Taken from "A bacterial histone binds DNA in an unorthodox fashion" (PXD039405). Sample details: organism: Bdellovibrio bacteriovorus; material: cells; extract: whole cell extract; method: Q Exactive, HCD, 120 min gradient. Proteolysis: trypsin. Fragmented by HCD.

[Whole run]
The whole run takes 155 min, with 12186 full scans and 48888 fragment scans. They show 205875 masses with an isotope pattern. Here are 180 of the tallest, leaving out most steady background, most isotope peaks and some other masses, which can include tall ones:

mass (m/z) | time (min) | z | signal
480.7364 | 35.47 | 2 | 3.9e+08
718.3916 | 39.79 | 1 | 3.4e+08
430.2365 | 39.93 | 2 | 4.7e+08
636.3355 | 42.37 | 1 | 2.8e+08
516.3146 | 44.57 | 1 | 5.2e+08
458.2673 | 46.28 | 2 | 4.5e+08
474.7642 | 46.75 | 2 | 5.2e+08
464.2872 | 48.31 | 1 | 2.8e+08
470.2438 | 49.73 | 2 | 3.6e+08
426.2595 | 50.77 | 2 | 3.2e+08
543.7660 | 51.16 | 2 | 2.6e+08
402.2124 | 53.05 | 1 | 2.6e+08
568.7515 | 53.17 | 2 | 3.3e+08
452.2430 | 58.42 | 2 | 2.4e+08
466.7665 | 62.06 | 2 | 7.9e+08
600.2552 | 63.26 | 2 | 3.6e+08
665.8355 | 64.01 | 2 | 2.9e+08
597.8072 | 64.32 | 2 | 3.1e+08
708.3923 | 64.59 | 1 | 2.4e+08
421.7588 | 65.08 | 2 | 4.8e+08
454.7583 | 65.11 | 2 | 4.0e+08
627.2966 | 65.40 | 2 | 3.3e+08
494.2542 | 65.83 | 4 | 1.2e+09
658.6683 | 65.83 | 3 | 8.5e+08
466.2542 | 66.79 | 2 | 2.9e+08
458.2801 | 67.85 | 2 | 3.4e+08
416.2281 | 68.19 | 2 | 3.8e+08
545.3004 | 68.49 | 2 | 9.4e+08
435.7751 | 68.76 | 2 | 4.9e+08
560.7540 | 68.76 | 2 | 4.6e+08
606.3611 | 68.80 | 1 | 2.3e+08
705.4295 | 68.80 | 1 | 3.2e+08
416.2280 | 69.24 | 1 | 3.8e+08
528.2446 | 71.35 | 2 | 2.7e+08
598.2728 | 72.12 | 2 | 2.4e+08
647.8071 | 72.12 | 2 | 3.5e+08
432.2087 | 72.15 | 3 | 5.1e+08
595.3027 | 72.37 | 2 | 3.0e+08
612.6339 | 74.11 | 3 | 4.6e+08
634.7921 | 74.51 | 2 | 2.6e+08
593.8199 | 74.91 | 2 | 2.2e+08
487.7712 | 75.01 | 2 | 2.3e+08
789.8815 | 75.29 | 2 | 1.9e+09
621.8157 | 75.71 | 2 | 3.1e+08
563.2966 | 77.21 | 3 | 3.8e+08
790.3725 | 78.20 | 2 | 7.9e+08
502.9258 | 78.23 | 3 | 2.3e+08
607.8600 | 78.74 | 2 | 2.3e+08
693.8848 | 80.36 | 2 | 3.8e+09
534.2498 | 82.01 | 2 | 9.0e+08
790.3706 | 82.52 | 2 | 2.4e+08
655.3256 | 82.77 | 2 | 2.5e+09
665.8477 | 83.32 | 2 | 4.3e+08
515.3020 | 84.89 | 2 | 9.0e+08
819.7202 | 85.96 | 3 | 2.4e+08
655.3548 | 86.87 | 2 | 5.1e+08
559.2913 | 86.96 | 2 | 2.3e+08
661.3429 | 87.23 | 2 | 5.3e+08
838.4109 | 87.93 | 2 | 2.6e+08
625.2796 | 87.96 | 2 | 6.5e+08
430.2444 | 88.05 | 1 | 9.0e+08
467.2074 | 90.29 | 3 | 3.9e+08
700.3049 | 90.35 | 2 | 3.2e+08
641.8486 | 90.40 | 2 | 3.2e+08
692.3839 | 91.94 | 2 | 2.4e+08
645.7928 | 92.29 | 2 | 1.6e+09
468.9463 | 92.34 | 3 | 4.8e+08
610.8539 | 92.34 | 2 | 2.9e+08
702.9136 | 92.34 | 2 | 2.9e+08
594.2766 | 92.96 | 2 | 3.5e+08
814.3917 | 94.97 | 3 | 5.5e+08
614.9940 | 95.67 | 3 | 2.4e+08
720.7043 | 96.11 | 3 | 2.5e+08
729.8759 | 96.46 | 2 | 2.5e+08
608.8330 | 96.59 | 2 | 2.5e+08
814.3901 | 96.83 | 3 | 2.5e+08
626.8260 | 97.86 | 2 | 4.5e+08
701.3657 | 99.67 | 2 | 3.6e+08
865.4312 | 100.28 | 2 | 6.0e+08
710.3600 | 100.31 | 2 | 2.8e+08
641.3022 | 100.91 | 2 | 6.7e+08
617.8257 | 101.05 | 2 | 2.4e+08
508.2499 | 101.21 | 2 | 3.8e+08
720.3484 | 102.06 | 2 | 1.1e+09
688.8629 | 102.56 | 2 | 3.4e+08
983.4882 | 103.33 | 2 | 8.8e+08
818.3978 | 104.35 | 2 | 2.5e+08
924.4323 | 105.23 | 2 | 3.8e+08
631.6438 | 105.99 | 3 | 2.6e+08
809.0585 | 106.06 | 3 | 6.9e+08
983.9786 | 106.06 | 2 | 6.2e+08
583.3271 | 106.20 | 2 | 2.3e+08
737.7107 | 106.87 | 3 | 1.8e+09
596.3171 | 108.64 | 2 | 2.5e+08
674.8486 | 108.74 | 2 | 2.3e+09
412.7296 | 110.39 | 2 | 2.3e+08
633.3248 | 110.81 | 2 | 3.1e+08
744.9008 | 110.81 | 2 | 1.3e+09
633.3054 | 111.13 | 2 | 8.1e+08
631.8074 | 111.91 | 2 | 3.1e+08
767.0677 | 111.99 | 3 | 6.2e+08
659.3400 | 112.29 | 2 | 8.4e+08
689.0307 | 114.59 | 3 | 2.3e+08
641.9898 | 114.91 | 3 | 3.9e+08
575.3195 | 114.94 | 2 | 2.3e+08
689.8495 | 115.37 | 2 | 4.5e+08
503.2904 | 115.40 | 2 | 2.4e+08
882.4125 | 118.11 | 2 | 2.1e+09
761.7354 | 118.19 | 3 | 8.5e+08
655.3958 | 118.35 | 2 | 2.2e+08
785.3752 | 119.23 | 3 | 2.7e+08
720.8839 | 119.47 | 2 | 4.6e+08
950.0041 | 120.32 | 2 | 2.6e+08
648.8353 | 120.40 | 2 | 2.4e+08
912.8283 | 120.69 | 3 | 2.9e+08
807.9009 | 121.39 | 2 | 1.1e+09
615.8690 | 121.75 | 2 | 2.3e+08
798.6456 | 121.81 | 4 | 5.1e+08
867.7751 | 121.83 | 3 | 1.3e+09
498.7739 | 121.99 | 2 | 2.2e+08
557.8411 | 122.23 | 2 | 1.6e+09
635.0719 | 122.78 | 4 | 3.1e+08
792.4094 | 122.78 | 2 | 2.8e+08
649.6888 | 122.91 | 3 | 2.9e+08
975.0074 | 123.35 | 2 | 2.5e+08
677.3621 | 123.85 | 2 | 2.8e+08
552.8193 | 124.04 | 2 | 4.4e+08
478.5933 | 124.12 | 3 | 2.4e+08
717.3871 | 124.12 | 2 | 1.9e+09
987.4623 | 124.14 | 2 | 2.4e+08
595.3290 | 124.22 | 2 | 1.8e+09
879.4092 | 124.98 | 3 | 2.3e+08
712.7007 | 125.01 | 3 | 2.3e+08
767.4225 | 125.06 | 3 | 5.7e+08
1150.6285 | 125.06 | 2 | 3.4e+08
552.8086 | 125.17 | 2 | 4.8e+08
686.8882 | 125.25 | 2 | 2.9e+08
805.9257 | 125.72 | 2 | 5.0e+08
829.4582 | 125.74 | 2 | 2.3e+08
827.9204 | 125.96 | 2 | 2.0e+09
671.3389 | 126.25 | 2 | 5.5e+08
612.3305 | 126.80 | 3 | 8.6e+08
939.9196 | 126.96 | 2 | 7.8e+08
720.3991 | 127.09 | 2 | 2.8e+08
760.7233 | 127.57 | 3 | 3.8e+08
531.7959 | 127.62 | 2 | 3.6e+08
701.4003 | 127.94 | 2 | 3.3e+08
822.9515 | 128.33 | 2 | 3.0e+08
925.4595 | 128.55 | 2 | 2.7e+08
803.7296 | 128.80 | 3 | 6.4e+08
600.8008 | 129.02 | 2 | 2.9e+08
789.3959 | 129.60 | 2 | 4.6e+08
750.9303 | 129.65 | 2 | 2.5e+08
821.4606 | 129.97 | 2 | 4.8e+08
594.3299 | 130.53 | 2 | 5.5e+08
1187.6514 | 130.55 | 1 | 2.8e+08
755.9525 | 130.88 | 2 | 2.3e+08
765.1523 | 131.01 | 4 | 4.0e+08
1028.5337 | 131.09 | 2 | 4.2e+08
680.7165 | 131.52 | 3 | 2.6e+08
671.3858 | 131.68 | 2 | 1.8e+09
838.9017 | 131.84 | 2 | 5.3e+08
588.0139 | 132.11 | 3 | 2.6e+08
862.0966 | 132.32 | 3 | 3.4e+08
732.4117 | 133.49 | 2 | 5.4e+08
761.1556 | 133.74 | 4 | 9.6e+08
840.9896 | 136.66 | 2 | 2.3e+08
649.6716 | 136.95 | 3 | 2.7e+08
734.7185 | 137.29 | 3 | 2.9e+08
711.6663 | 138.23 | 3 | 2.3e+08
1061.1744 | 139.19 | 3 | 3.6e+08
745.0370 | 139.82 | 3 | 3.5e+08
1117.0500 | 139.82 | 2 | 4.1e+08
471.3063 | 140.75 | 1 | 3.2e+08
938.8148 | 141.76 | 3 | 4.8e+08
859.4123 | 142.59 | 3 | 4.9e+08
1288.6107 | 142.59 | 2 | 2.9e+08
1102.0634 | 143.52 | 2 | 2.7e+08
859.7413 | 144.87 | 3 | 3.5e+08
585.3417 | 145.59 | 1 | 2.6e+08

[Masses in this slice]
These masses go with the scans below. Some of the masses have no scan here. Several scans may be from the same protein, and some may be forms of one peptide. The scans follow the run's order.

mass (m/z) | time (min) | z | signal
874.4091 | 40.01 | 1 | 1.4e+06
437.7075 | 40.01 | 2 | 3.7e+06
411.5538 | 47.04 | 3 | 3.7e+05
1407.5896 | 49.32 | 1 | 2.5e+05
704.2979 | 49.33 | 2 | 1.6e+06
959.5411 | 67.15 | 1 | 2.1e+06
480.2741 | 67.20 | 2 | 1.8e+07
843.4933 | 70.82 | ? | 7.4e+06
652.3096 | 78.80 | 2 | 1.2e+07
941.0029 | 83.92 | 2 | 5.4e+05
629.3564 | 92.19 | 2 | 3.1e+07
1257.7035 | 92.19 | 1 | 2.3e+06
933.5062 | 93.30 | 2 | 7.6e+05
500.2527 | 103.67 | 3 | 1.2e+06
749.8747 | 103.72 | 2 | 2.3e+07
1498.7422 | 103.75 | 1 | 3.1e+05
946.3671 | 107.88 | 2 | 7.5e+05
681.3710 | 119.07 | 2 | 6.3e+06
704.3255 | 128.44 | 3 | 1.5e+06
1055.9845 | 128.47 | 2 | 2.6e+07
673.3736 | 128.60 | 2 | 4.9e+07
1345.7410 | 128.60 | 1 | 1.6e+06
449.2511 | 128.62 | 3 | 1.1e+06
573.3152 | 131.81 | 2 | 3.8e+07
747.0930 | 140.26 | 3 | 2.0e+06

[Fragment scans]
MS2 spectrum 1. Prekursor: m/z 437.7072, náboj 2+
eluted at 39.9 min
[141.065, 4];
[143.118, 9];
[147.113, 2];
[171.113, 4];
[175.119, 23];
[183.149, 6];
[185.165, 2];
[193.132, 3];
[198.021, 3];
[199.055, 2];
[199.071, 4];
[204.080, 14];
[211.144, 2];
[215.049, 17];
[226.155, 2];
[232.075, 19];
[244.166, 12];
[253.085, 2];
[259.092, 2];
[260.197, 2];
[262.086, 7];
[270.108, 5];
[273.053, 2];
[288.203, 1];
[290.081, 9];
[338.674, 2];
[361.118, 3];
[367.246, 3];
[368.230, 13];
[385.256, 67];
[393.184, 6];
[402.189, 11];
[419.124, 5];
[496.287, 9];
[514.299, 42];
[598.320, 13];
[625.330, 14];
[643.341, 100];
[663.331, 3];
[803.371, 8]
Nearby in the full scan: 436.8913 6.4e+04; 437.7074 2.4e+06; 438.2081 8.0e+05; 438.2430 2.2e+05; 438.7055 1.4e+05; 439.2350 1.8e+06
Assigned peaks:
  175.119 y1 +R
  288.203 y2 +I
  385.256 y3 +P
  514.299 y4 +E
  643.341 y5 +E
  803.371 y6 +C(+57.02)
  402.189 y6²⁺
  232.075 b2 +AC(+57.02)
  361.118 b3 +E
  367.246 y3-H2O
  368.230 y3-NH3
  496.287 y4-H2O
  625.330 y5-H2O
  393.184 y6-H2O²⁺
  204.080 a2
  183.149 PI-CO internal
  211.144 PI internal
  259.092 EE internal
  262.086 C(+57.02)E-CO internal
  290.081 C(+57.02)E internal
  419.124 C(+57.02)EE internal
Suggested sequence: AC(+57.02)EEPIR
Confidence: confident
Source protein: Chaperonin GroEL (groEL, Q6MRI1)

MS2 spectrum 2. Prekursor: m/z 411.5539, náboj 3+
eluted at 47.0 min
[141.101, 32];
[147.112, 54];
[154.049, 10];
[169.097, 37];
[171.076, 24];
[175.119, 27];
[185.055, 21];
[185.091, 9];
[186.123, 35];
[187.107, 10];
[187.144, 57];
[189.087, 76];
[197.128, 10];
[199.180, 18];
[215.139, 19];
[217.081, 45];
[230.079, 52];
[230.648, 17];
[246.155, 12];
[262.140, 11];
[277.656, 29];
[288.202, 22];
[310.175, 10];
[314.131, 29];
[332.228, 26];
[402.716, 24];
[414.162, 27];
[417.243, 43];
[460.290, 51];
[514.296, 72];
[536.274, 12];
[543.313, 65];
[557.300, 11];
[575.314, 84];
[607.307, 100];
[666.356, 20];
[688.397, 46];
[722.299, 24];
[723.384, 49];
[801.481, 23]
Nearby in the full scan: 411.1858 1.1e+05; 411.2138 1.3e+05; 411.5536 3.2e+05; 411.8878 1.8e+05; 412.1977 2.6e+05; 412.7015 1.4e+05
Assigned peaks:
  147.112 y1 +K
  332.228 y3 +GK
  460.290 y5 +GA
  230.648 y5²⁺
  575.314 y6 +D
  688.397 y7 +I
  801.481 y8 +I
  230.079 b2 +DN
  557.300 y6-H2O
  414.162 b4-H2O
Suggested sequence: DNTTIIDGAGKK
Confidence: confident
Source protein: Chaperonin GroEL (groEL, Q6MRI1)

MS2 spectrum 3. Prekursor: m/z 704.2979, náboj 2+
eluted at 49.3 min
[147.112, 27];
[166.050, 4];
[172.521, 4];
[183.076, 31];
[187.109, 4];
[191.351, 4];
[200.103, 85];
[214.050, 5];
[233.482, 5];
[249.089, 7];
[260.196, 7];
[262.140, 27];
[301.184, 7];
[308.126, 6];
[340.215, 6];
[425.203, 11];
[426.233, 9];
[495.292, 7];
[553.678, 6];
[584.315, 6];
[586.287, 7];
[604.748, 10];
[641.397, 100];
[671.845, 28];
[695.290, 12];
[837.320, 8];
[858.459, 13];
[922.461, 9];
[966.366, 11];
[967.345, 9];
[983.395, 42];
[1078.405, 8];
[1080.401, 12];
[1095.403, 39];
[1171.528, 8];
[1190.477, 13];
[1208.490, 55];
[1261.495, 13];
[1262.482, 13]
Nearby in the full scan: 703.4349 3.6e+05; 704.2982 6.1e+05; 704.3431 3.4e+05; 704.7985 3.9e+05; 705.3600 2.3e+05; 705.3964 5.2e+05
Assigned peaks:
  147.112 y1 +K
  262.140 y2 +D
  425.203 y3 +Y
  837.320 y7
  966.366 y8 +E
  1095.403 y9 +E
  1208.490 y10 +I
  604.748 y10²⁺
  200.103 b2 +AQ
  983.395 b9
  1261.495 b11 +YD
  1190.477 y10-H2O
  183.076 b2-NH3
  695.290 parent-H2O²⁺
Suggested sequence: AQIEETSSDYDK with a sodium ion in place of a proton (+21.982 Da) (unlocalised)
Confidence: probable
Source protein: Chaperonin GroEL (groEL, Q6MRI1)

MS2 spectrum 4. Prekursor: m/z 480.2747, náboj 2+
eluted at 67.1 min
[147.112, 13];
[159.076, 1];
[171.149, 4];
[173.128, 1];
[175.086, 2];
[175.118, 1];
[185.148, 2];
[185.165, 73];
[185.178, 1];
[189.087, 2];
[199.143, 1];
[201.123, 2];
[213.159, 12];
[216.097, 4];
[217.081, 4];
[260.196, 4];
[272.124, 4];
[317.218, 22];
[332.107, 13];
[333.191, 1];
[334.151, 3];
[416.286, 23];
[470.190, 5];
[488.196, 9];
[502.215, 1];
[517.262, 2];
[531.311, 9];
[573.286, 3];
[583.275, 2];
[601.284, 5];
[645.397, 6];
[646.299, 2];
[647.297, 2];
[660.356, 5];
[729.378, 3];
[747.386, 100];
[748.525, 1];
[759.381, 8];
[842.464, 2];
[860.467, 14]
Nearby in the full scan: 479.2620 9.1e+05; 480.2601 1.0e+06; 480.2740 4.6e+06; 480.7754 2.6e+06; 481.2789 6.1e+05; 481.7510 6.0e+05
Assigned peaks:
  147.112 y1 +K
  260.196 y2 +L
  317.218 y3 +G
  416.286 y4 +V
  531.311 y5 +D
  660.356 y6 +E
  747.386 y7 +S
  860.467 y8 +I
  213.159 b2 +VI
  729.378 y7-H2O
  842.464 y8-H2O
  185.165 a2
  173.128 IS-CO internal
  189.087 SE-CO internal
  201.123 IS internal
  217.081 SE internal
  272.124 DVG internal
  332.107 SED internal
Suggested sequence: VISEDVGLK
Confidence: confident
Source protein: Chaperonin GroEL (groEL, Q6MRI1)

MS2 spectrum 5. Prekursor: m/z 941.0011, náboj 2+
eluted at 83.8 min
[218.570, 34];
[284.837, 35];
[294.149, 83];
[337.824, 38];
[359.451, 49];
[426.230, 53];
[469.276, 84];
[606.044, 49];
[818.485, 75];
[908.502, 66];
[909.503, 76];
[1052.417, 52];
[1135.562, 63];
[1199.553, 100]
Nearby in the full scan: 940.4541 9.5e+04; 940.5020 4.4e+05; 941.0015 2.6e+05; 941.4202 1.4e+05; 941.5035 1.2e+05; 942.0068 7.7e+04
Assigned peaks:
  294.149 y2 +M(+15.99)K
  1199.553 y11
  469.276 b6
  818.485 b9 +VIH
  908.502 parent-CH4SO²⁺
Suggested sequence: LAGGVAVIHVGAPSEVEM(+15.99)K via the M+1 peak
Confidence: possible
Source protein: Chaperonin GroEL (groEL, Q6MRI1), if the peptide is right

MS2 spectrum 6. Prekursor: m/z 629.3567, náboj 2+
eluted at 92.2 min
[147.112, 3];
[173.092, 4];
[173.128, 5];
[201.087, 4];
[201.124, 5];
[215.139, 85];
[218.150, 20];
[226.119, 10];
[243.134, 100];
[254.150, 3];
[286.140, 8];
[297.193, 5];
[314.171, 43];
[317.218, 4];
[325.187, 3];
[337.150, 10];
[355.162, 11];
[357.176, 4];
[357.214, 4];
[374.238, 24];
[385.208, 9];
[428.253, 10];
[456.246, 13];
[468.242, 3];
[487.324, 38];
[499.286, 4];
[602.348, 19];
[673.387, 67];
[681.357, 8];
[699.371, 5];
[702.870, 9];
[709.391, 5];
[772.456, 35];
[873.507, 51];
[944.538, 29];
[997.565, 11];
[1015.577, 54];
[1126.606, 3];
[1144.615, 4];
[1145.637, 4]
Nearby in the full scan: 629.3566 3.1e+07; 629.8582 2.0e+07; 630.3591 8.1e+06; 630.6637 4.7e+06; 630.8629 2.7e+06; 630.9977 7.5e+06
Assigned peaks:
  147.112 y1 +K
  218.150 y2 +A
  317.218 y3 +V
  374.238 y4 +G
  487.324 y5 +L
  602.348 y6 +D
  673.387 y7 +A
  772.456 y8 +V
  873.507 y9 +T
  944.538 y10 +A
  1015.577 y11 +A
  1144.615 y12 +E
  243.134 b2 +LE
  314.171 b3 +A
  385.208 b4 +A
  201.124 y2-NH3
  357.214 y4-NH3
  428.253 y9-H2O²⁺
  997.565 y11-H2O
  499.286 y11-H2O²⁺
  1126.606 y12-H2O
  468.242 b5-H2O
  215.139 a2
  173.092 AT internal
  201.087 EA internal
  286.140 VAD internal
  357.176 ADLG internal
Suggested sequence: LEAATVADLGVAK
Confidence: confident
Source protein: Chaperonin GroEL (groEL, Q6MRI1)

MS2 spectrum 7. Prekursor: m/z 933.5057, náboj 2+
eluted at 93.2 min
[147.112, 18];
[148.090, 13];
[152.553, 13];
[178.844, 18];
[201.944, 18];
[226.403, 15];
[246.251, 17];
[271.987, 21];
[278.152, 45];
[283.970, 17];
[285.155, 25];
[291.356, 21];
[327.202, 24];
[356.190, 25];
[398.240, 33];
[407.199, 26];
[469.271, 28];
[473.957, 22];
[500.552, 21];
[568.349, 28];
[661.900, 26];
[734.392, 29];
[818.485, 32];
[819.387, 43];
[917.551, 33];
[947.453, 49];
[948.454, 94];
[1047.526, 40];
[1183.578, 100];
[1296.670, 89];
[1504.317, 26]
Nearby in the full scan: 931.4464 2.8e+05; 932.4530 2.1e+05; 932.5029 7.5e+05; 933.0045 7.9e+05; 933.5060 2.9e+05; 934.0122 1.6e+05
Assigned peaks:
  147.112 y1 +K
  278.152 y2 +M
  407.199 y3 +E
  819.387 y7
  947.453 y9 +GA
  1183.578 y11 +HV
  1296.670 y12 +I
  398.240 b5
  469.271 b6 +A
  568.349 b7 +V
  818.485 b9 +IH
  917.551 b10 +V
  285.155 AGGV internal
  327.202 GVAV internal
  948.454 y9+i
Suggested sequence: LAGGVAVIHVGAPSEVEMK via the M+2 peak
Confidence: confident
Source protein: Chaperonin GroEL (groEL, Q6MRI1)

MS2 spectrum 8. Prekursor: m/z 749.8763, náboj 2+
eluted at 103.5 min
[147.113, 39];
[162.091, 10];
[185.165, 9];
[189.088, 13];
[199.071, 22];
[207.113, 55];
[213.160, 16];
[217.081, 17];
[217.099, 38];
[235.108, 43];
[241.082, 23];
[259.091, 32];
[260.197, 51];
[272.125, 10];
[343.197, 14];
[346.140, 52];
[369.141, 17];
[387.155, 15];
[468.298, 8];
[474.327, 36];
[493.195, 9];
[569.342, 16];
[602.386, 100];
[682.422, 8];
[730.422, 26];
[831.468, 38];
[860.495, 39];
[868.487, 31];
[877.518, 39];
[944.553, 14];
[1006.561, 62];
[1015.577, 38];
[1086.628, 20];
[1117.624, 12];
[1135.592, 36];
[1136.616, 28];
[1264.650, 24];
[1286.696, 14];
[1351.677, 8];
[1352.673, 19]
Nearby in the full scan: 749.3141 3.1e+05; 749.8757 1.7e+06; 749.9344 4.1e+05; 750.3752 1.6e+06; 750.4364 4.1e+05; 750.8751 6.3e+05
Assigned peaks:
  147.113 y1 +K
  260.197 y2 +I
  474.327 y4 +TI
  602.386 y6 +GA
  877.518 y8 +QF
  1006.561 y9 +E
  1135.592 y10 +E
  1264.650 y11 +E
  1351.677 y12 +S
  235.108 b2 +FS
  493.195 b4 +EE
  860.495 y8-NH3
  217.099 b2-H2O
  346.140 b3-H2O
  207.113 a2
  189.088 SE-CO internal
  199.071 SE-H2O internal
  217.081 SE internal
  241.082 EE-H2O internal
  259.091 EE internal
  343.197 GATI internal
  369.141 EEQ-H2O internal
  387.155 EEQ internal
Suggested sequence: FSEEEQFGATIIK
Confidence: confident
Source protein: Chaperonin GroEL (groEL, Q6MRI1)

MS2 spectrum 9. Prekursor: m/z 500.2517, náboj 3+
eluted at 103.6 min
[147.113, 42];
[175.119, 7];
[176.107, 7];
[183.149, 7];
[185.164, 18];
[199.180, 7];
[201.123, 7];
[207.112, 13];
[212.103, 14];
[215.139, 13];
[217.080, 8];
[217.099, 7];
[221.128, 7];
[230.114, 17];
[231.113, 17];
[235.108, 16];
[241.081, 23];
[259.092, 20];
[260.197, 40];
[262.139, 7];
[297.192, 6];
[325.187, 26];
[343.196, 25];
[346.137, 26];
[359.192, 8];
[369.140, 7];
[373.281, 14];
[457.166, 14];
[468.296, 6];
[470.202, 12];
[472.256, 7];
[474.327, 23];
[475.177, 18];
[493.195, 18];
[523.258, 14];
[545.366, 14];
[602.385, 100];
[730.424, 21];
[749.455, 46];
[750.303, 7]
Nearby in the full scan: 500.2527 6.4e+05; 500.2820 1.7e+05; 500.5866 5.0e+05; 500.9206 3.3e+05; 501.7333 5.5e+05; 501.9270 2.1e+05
The same neutral mass as scan 8, in a different charge state and at about the same time. Shared peaks include that scan's b2, b4, y1, y2, y4 and y6.
Assigned peaks:
  147.113 y1 +K
  260.197 y2 +I
  373.281 y3 +I
  474.327 y4 +T
  545.366 y5 +A
  602.385 y6 +G
  749.455 y7 +F
  235.108 b2 +FS
  493.195 b4 +EE
  217.099 b2-H2O
  346.137 b3-H2O
  475.177 b4-H2O
  207.112 a2
  212.103 GAT-H2O internal
  215.139 TI internal
  217.080 SE internal
  230.114 GAT internal
  241.081 EE-H2O internal
  259.092 EE internal
  343.196 GATI internal
Suggested sequence: FSEEEQFGATIIK
Confidence: confident
Source protein: Chaperonin GroEL (groEL, Q6MRI1)

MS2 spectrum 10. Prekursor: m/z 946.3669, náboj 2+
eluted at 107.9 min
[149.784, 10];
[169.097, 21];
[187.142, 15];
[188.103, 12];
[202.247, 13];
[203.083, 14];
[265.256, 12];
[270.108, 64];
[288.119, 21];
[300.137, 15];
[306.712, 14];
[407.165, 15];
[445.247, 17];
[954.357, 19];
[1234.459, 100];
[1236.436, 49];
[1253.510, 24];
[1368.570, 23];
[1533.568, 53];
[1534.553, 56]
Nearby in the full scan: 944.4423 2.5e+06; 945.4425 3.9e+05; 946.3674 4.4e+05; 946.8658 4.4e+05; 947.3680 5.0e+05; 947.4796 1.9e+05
Assigned peaks:
  1234.459 y13
  1533.568 y16 +PAM
  288.119 b3 +ESA
  270.108 b3-H2O
  169.097 AP internal
  203.083 AM internal
  300.137 PAM internal
  407.165 PGHD internal
Suggested sequence: ESAAPAMPGHDGMGGMGGMM
Confidence: possible
Source protein: Chaperonin GroEL (groEL, Q6MRI1), if the peptide is right

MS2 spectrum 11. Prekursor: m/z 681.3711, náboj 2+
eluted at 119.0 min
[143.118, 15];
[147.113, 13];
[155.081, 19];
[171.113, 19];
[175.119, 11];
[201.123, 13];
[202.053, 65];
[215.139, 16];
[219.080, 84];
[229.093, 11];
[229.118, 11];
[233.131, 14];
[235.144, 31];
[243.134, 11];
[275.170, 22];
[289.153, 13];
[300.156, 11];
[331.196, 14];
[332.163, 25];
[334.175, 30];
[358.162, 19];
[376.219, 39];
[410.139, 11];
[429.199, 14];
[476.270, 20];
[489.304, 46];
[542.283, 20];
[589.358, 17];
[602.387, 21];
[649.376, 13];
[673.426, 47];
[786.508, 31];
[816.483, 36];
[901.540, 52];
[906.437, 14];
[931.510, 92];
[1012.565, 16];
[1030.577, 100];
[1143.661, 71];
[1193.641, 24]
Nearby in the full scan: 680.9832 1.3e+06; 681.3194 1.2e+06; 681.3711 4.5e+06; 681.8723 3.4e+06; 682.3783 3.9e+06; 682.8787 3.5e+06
Assigned peaks:
  147.113 y1 +K
  275.170 y3 +GA
  376.219 y4 +T
  489.304 y5 +L
  602.387 y6 +I
  673.426 y7 +A
  786.508 y8 +I
  901.540 y9 +D
  1030.577 y10 +E
  1143.661 y11 +L
  219.080 b2 +AM(+15.99)
  332.163 b3 +L
  201.123 y2-NH3
  1012.565 y10-H2O
  155.081 b2-CH4SO
  215.139 LT internal
  229.118 DI internal
  243.134 LE internal
  300.156 DIA internal
  358.162 LED internal
  429.199 EDIA internal
Suggested sequence: AM(+15.99)LEDIAILTGAK
Confidence: confident
Source protein: Chaperonin GroEL (groEL, Q6MRI1)

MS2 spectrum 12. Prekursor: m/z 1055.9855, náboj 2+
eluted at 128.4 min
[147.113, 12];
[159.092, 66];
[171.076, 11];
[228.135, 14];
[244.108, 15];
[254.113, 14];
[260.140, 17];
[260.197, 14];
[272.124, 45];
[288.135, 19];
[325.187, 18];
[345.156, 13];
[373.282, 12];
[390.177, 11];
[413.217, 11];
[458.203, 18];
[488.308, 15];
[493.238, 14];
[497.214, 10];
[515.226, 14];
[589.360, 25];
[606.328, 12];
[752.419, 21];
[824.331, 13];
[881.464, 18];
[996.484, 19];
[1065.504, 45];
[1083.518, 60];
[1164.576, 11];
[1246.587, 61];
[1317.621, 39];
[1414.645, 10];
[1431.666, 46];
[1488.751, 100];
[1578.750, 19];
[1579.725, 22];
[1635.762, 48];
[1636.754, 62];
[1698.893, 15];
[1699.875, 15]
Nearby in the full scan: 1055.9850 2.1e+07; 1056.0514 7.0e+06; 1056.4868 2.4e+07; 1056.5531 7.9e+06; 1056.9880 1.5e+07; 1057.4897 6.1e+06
Assigned peaks:
  147.113 y1 +K
  260.197 y2 +I
  373.282 y3 +L
  488.308 y4 +D
  589.360 y5 +T
  752.419 y6 +Y
  881.464 y7 +E
  996.484 y8 +D
  1083.518 y9 +S
  1246.587 y10 +Y
  1317.621 y11 +A
  1431.666 y12 +N
  1578.750 y13 +F
  1635.762 y14 +G
  1065.504 y9-H2O
  1414.645 y12-NH3
  171.076 b2-H2O
  272.124 b3-H2O
  458.203 b4-H2O
  515.226 b5-H2O
  244.108 WG internal
  260.140 TW-CO internal
  288.135 TW internal
  345.156 TWG internal
  390.177 GFNA internal
  159.092 W immonium
  1636.754 y14+i
Suggested sequence: STTWGFNAYSDEYTDLIK
Confidence: confident
Source protein: Chaperonin GroEL (groEL, Q6MRI1)
Likely co-fragmented peptide: LNANPIPVQVPIGMEDTFR, charge 2, m/z 1056.05; its peaks: b2 228.135, b4 413.217, y10 1164.576, y13 1488.751, y15 1698.893

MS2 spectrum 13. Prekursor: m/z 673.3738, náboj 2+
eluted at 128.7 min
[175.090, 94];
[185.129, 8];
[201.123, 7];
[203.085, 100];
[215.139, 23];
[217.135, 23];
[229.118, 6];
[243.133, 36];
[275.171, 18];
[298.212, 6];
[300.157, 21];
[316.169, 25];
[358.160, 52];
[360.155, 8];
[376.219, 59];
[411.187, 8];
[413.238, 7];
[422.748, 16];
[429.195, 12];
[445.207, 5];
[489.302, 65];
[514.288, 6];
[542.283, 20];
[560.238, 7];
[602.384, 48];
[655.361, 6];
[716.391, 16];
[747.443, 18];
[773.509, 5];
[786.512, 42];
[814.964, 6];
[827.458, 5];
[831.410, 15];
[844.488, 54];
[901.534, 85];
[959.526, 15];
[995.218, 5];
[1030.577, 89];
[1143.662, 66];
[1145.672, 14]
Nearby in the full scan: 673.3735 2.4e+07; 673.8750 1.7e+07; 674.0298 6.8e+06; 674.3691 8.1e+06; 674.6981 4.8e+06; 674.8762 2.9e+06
Against scan 11, the neutral mass is about 15.99 Da lighter. Recurring here: scan 11's y3, y4, y5, y6, y8, y9, y10 and y11. Moved by the same mass: scan 11's b2 to 203.085, b3 to 316.169.
Assigned peaks:
  275.171 y3 +GAK
  376.219 y4 +T
  489.302 y5 +L
  602.384 y6 +I
  786.512 y8 +IA
  901.534 y9 +D
  1030.577 y10 +E
  1143.662 y11 +L
  203.085 b2 +AM
  316.169 b3 +L
  445.207 b4 +E
  560.238 b5 +D
  201.123 y2-NH3
  175.090 a2
  185.129 IA internal
  215.139 LT internal
  229.118 DI internal
  243.133 LE internal
  298.212 IAI internal
  300.157 DIA internal
  358.160 LED internal
  413.238 DIAI internal
  429.195 EDIA internal
Suggested sequence: AMLEDIAILTGAK
Confidence: confident
Source protein: Chaperonin GroEL (groEL, Q6MRI1)

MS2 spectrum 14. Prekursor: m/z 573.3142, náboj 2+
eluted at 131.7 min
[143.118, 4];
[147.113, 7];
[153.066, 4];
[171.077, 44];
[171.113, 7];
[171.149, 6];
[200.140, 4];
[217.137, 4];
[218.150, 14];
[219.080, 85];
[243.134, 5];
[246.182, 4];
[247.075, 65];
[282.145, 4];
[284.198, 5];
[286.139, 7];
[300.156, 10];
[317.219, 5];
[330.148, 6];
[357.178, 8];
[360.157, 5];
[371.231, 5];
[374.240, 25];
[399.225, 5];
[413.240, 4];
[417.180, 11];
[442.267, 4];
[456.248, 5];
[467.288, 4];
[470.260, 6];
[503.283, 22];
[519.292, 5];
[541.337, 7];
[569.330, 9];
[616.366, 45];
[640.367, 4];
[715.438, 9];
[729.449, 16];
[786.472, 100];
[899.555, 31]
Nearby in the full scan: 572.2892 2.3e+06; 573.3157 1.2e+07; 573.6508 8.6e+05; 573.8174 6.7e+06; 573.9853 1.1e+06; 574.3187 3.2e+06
Assigned peaks:
  147.113 y1 +K
  218.150 y2 +A
  317.219 y3 +V
  374.240 y4 +G
  503.283 y5 +E
  616.366 y6 +L
  729.449 y7 +I
  786.472 y8 +G
  899.555 y9 +I
  247.075 b2 +DM
  360.157 b3 +I
  417.180 b4 +G
  200.140 y2-H2O
  219.080 a2
  143.118 IG-CO internal
  171.113 IG internal
  243.134 LE internal
  282.145 LEG-H2O internal
  284.198 IGI internal
  286.139 EGV internal
  300.156 LEG internal
  357.178 EGVA internal
  399.225 LEGV internal
  413.240 GILE internal
Suggested sequence: DMIGILEGVAK
Confidence: confident
Source protein: Chaperonin GroEL (groEL, Q6MRI1)

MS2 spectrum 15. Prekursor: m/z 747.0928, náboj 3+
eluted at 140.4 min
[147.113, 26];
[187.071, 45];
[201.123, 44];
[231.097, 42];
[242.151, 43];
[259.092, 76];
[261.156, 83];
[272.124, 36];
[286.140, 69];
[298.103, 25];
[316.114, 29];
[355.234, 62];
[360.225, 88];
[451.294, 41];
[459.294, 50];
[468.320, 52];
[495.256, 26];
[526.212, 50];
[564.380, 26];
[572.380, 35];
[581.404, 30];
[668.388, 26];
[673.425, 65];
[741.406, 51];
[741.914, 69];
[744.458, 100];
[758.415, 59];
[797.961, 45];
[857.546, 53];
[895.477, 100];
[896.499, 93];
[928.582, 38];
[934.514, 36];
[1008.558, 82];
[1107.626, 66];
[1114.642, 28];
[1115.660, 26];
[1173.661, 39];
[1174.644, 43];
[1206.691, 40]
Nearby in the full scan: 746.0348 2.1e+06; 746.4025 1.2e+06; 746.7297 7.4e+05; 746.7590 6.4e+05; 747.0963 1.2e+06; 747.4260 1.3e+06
Assigned peaks:
  147.113 y1 +K
  261.156 y2 +N
  360.225 y3 +V
  459.294 y4 +V
  572.380 y5 +L
  673.425 y6 +T
  744.458 y7 +A
  857.546 y8 +L
  928.582 y9 +A
  1114.642 y11 +GE
  242.151 b2 +QL
  355.234 b3 +L
  468.320 b4 +I
  581.404 b5 +I
  896.499 b8 +AED
  451.294 b4-NH3
  564.380 b5-NH3
  187.071 EG internal
  286.140 VEG internal
  298.103 AED-H2O internal
  316.114 AED internal
Suggested sequence: QLLIIAEDVEGEALATLVVNK via the M+1 peak
Confidence: confident
Source protein: Chaperonin GroEL (groEL, Q6MRI1)

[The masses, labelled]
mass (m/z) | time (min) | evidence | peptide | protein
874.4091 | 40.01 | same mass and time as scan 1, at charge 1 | AC(+57.02)EEPIR | groEL
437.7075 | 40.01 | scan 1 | AC(+57.02)EEPIR | groEL
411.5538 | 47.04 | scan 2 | DNTTIIDGAGKK | groEL
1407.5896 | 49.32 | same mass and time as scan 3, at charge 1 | AQIEETSSDYDK with a sodium ion in place of a proton (+21.982 Da) (unlocalised) | groEL
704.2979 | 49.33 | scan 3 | AQIEETSSDYDK, carrying a sodium ion in place of a proton (+21.982 Da) at an undetermined site | groEL
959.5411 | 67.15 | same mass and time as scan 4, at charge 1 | VISEDVGLK | groEL
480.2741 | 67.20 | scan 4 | VISEDVGLK | groEL
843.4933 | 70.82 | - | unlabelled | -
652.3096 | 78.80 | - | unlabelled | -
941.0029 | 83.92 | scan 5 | LAGGVAVIHVGAPSEVEM(+15.99)K via the M+1 peak (uncertain) | groEL, if the peptide is right
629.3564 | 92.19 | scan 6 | LEAATVADLGVAK | groEL
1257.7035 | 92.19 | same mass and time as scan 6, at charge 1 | LEAATVADLGVAK | groEL
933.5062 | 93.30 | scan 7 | LAGGVAVIHVGAPSEVEMK via the M+2 peak | groEL
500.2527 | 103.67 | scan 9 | FSEEEQFGATIIK | groEL
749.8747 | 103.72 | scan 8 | FSEEEQFGATIIK | groEL
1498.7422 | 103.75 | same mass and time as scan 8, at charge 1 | FSEEEQFGATIIK | groEL
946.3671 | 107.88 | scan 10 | ESAAPAMPGHDGMGGMGGMM (uncertain) | groEL, if the peptide is right
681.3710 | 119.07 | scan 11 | AM(+15.99)LEDIAILTGAK | groEL
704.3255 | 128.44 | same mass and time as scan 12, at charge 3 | STTWGFNAYSDEYTDLIK | groEL
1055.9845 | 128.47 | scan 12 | STTWGFNAYSDEYTDLIK | groEL
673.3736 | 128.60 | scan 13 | AMLEDIAILTGAK | groEL
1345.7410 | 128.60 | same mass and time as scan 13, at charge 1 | AMLEDIAILTGAK | groEL
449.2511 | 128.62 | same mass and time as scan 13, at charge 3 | AMLEDIAILTGAK | groEL
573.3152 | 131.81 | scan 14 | DMIGILEGVAK | groEL
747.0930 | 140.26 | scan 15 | QLLIIAEDVEGEALATLVVNK via the M+1 peak | groEL

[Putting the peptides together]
- Scans 1, 2, 3, 4, 6, 7, 8, 9, 11, 12, 13, 14 and 15: 11 peptides of Chaperonin GroEL (groEL, Q6MRI1). These scans cover residues 231-241, 245-265, 286-320, 327-338, 350-361, 371-389, 430-442, 444-450 and 472-489 of its 546 residues. Scans 5 and 10 may belong here too.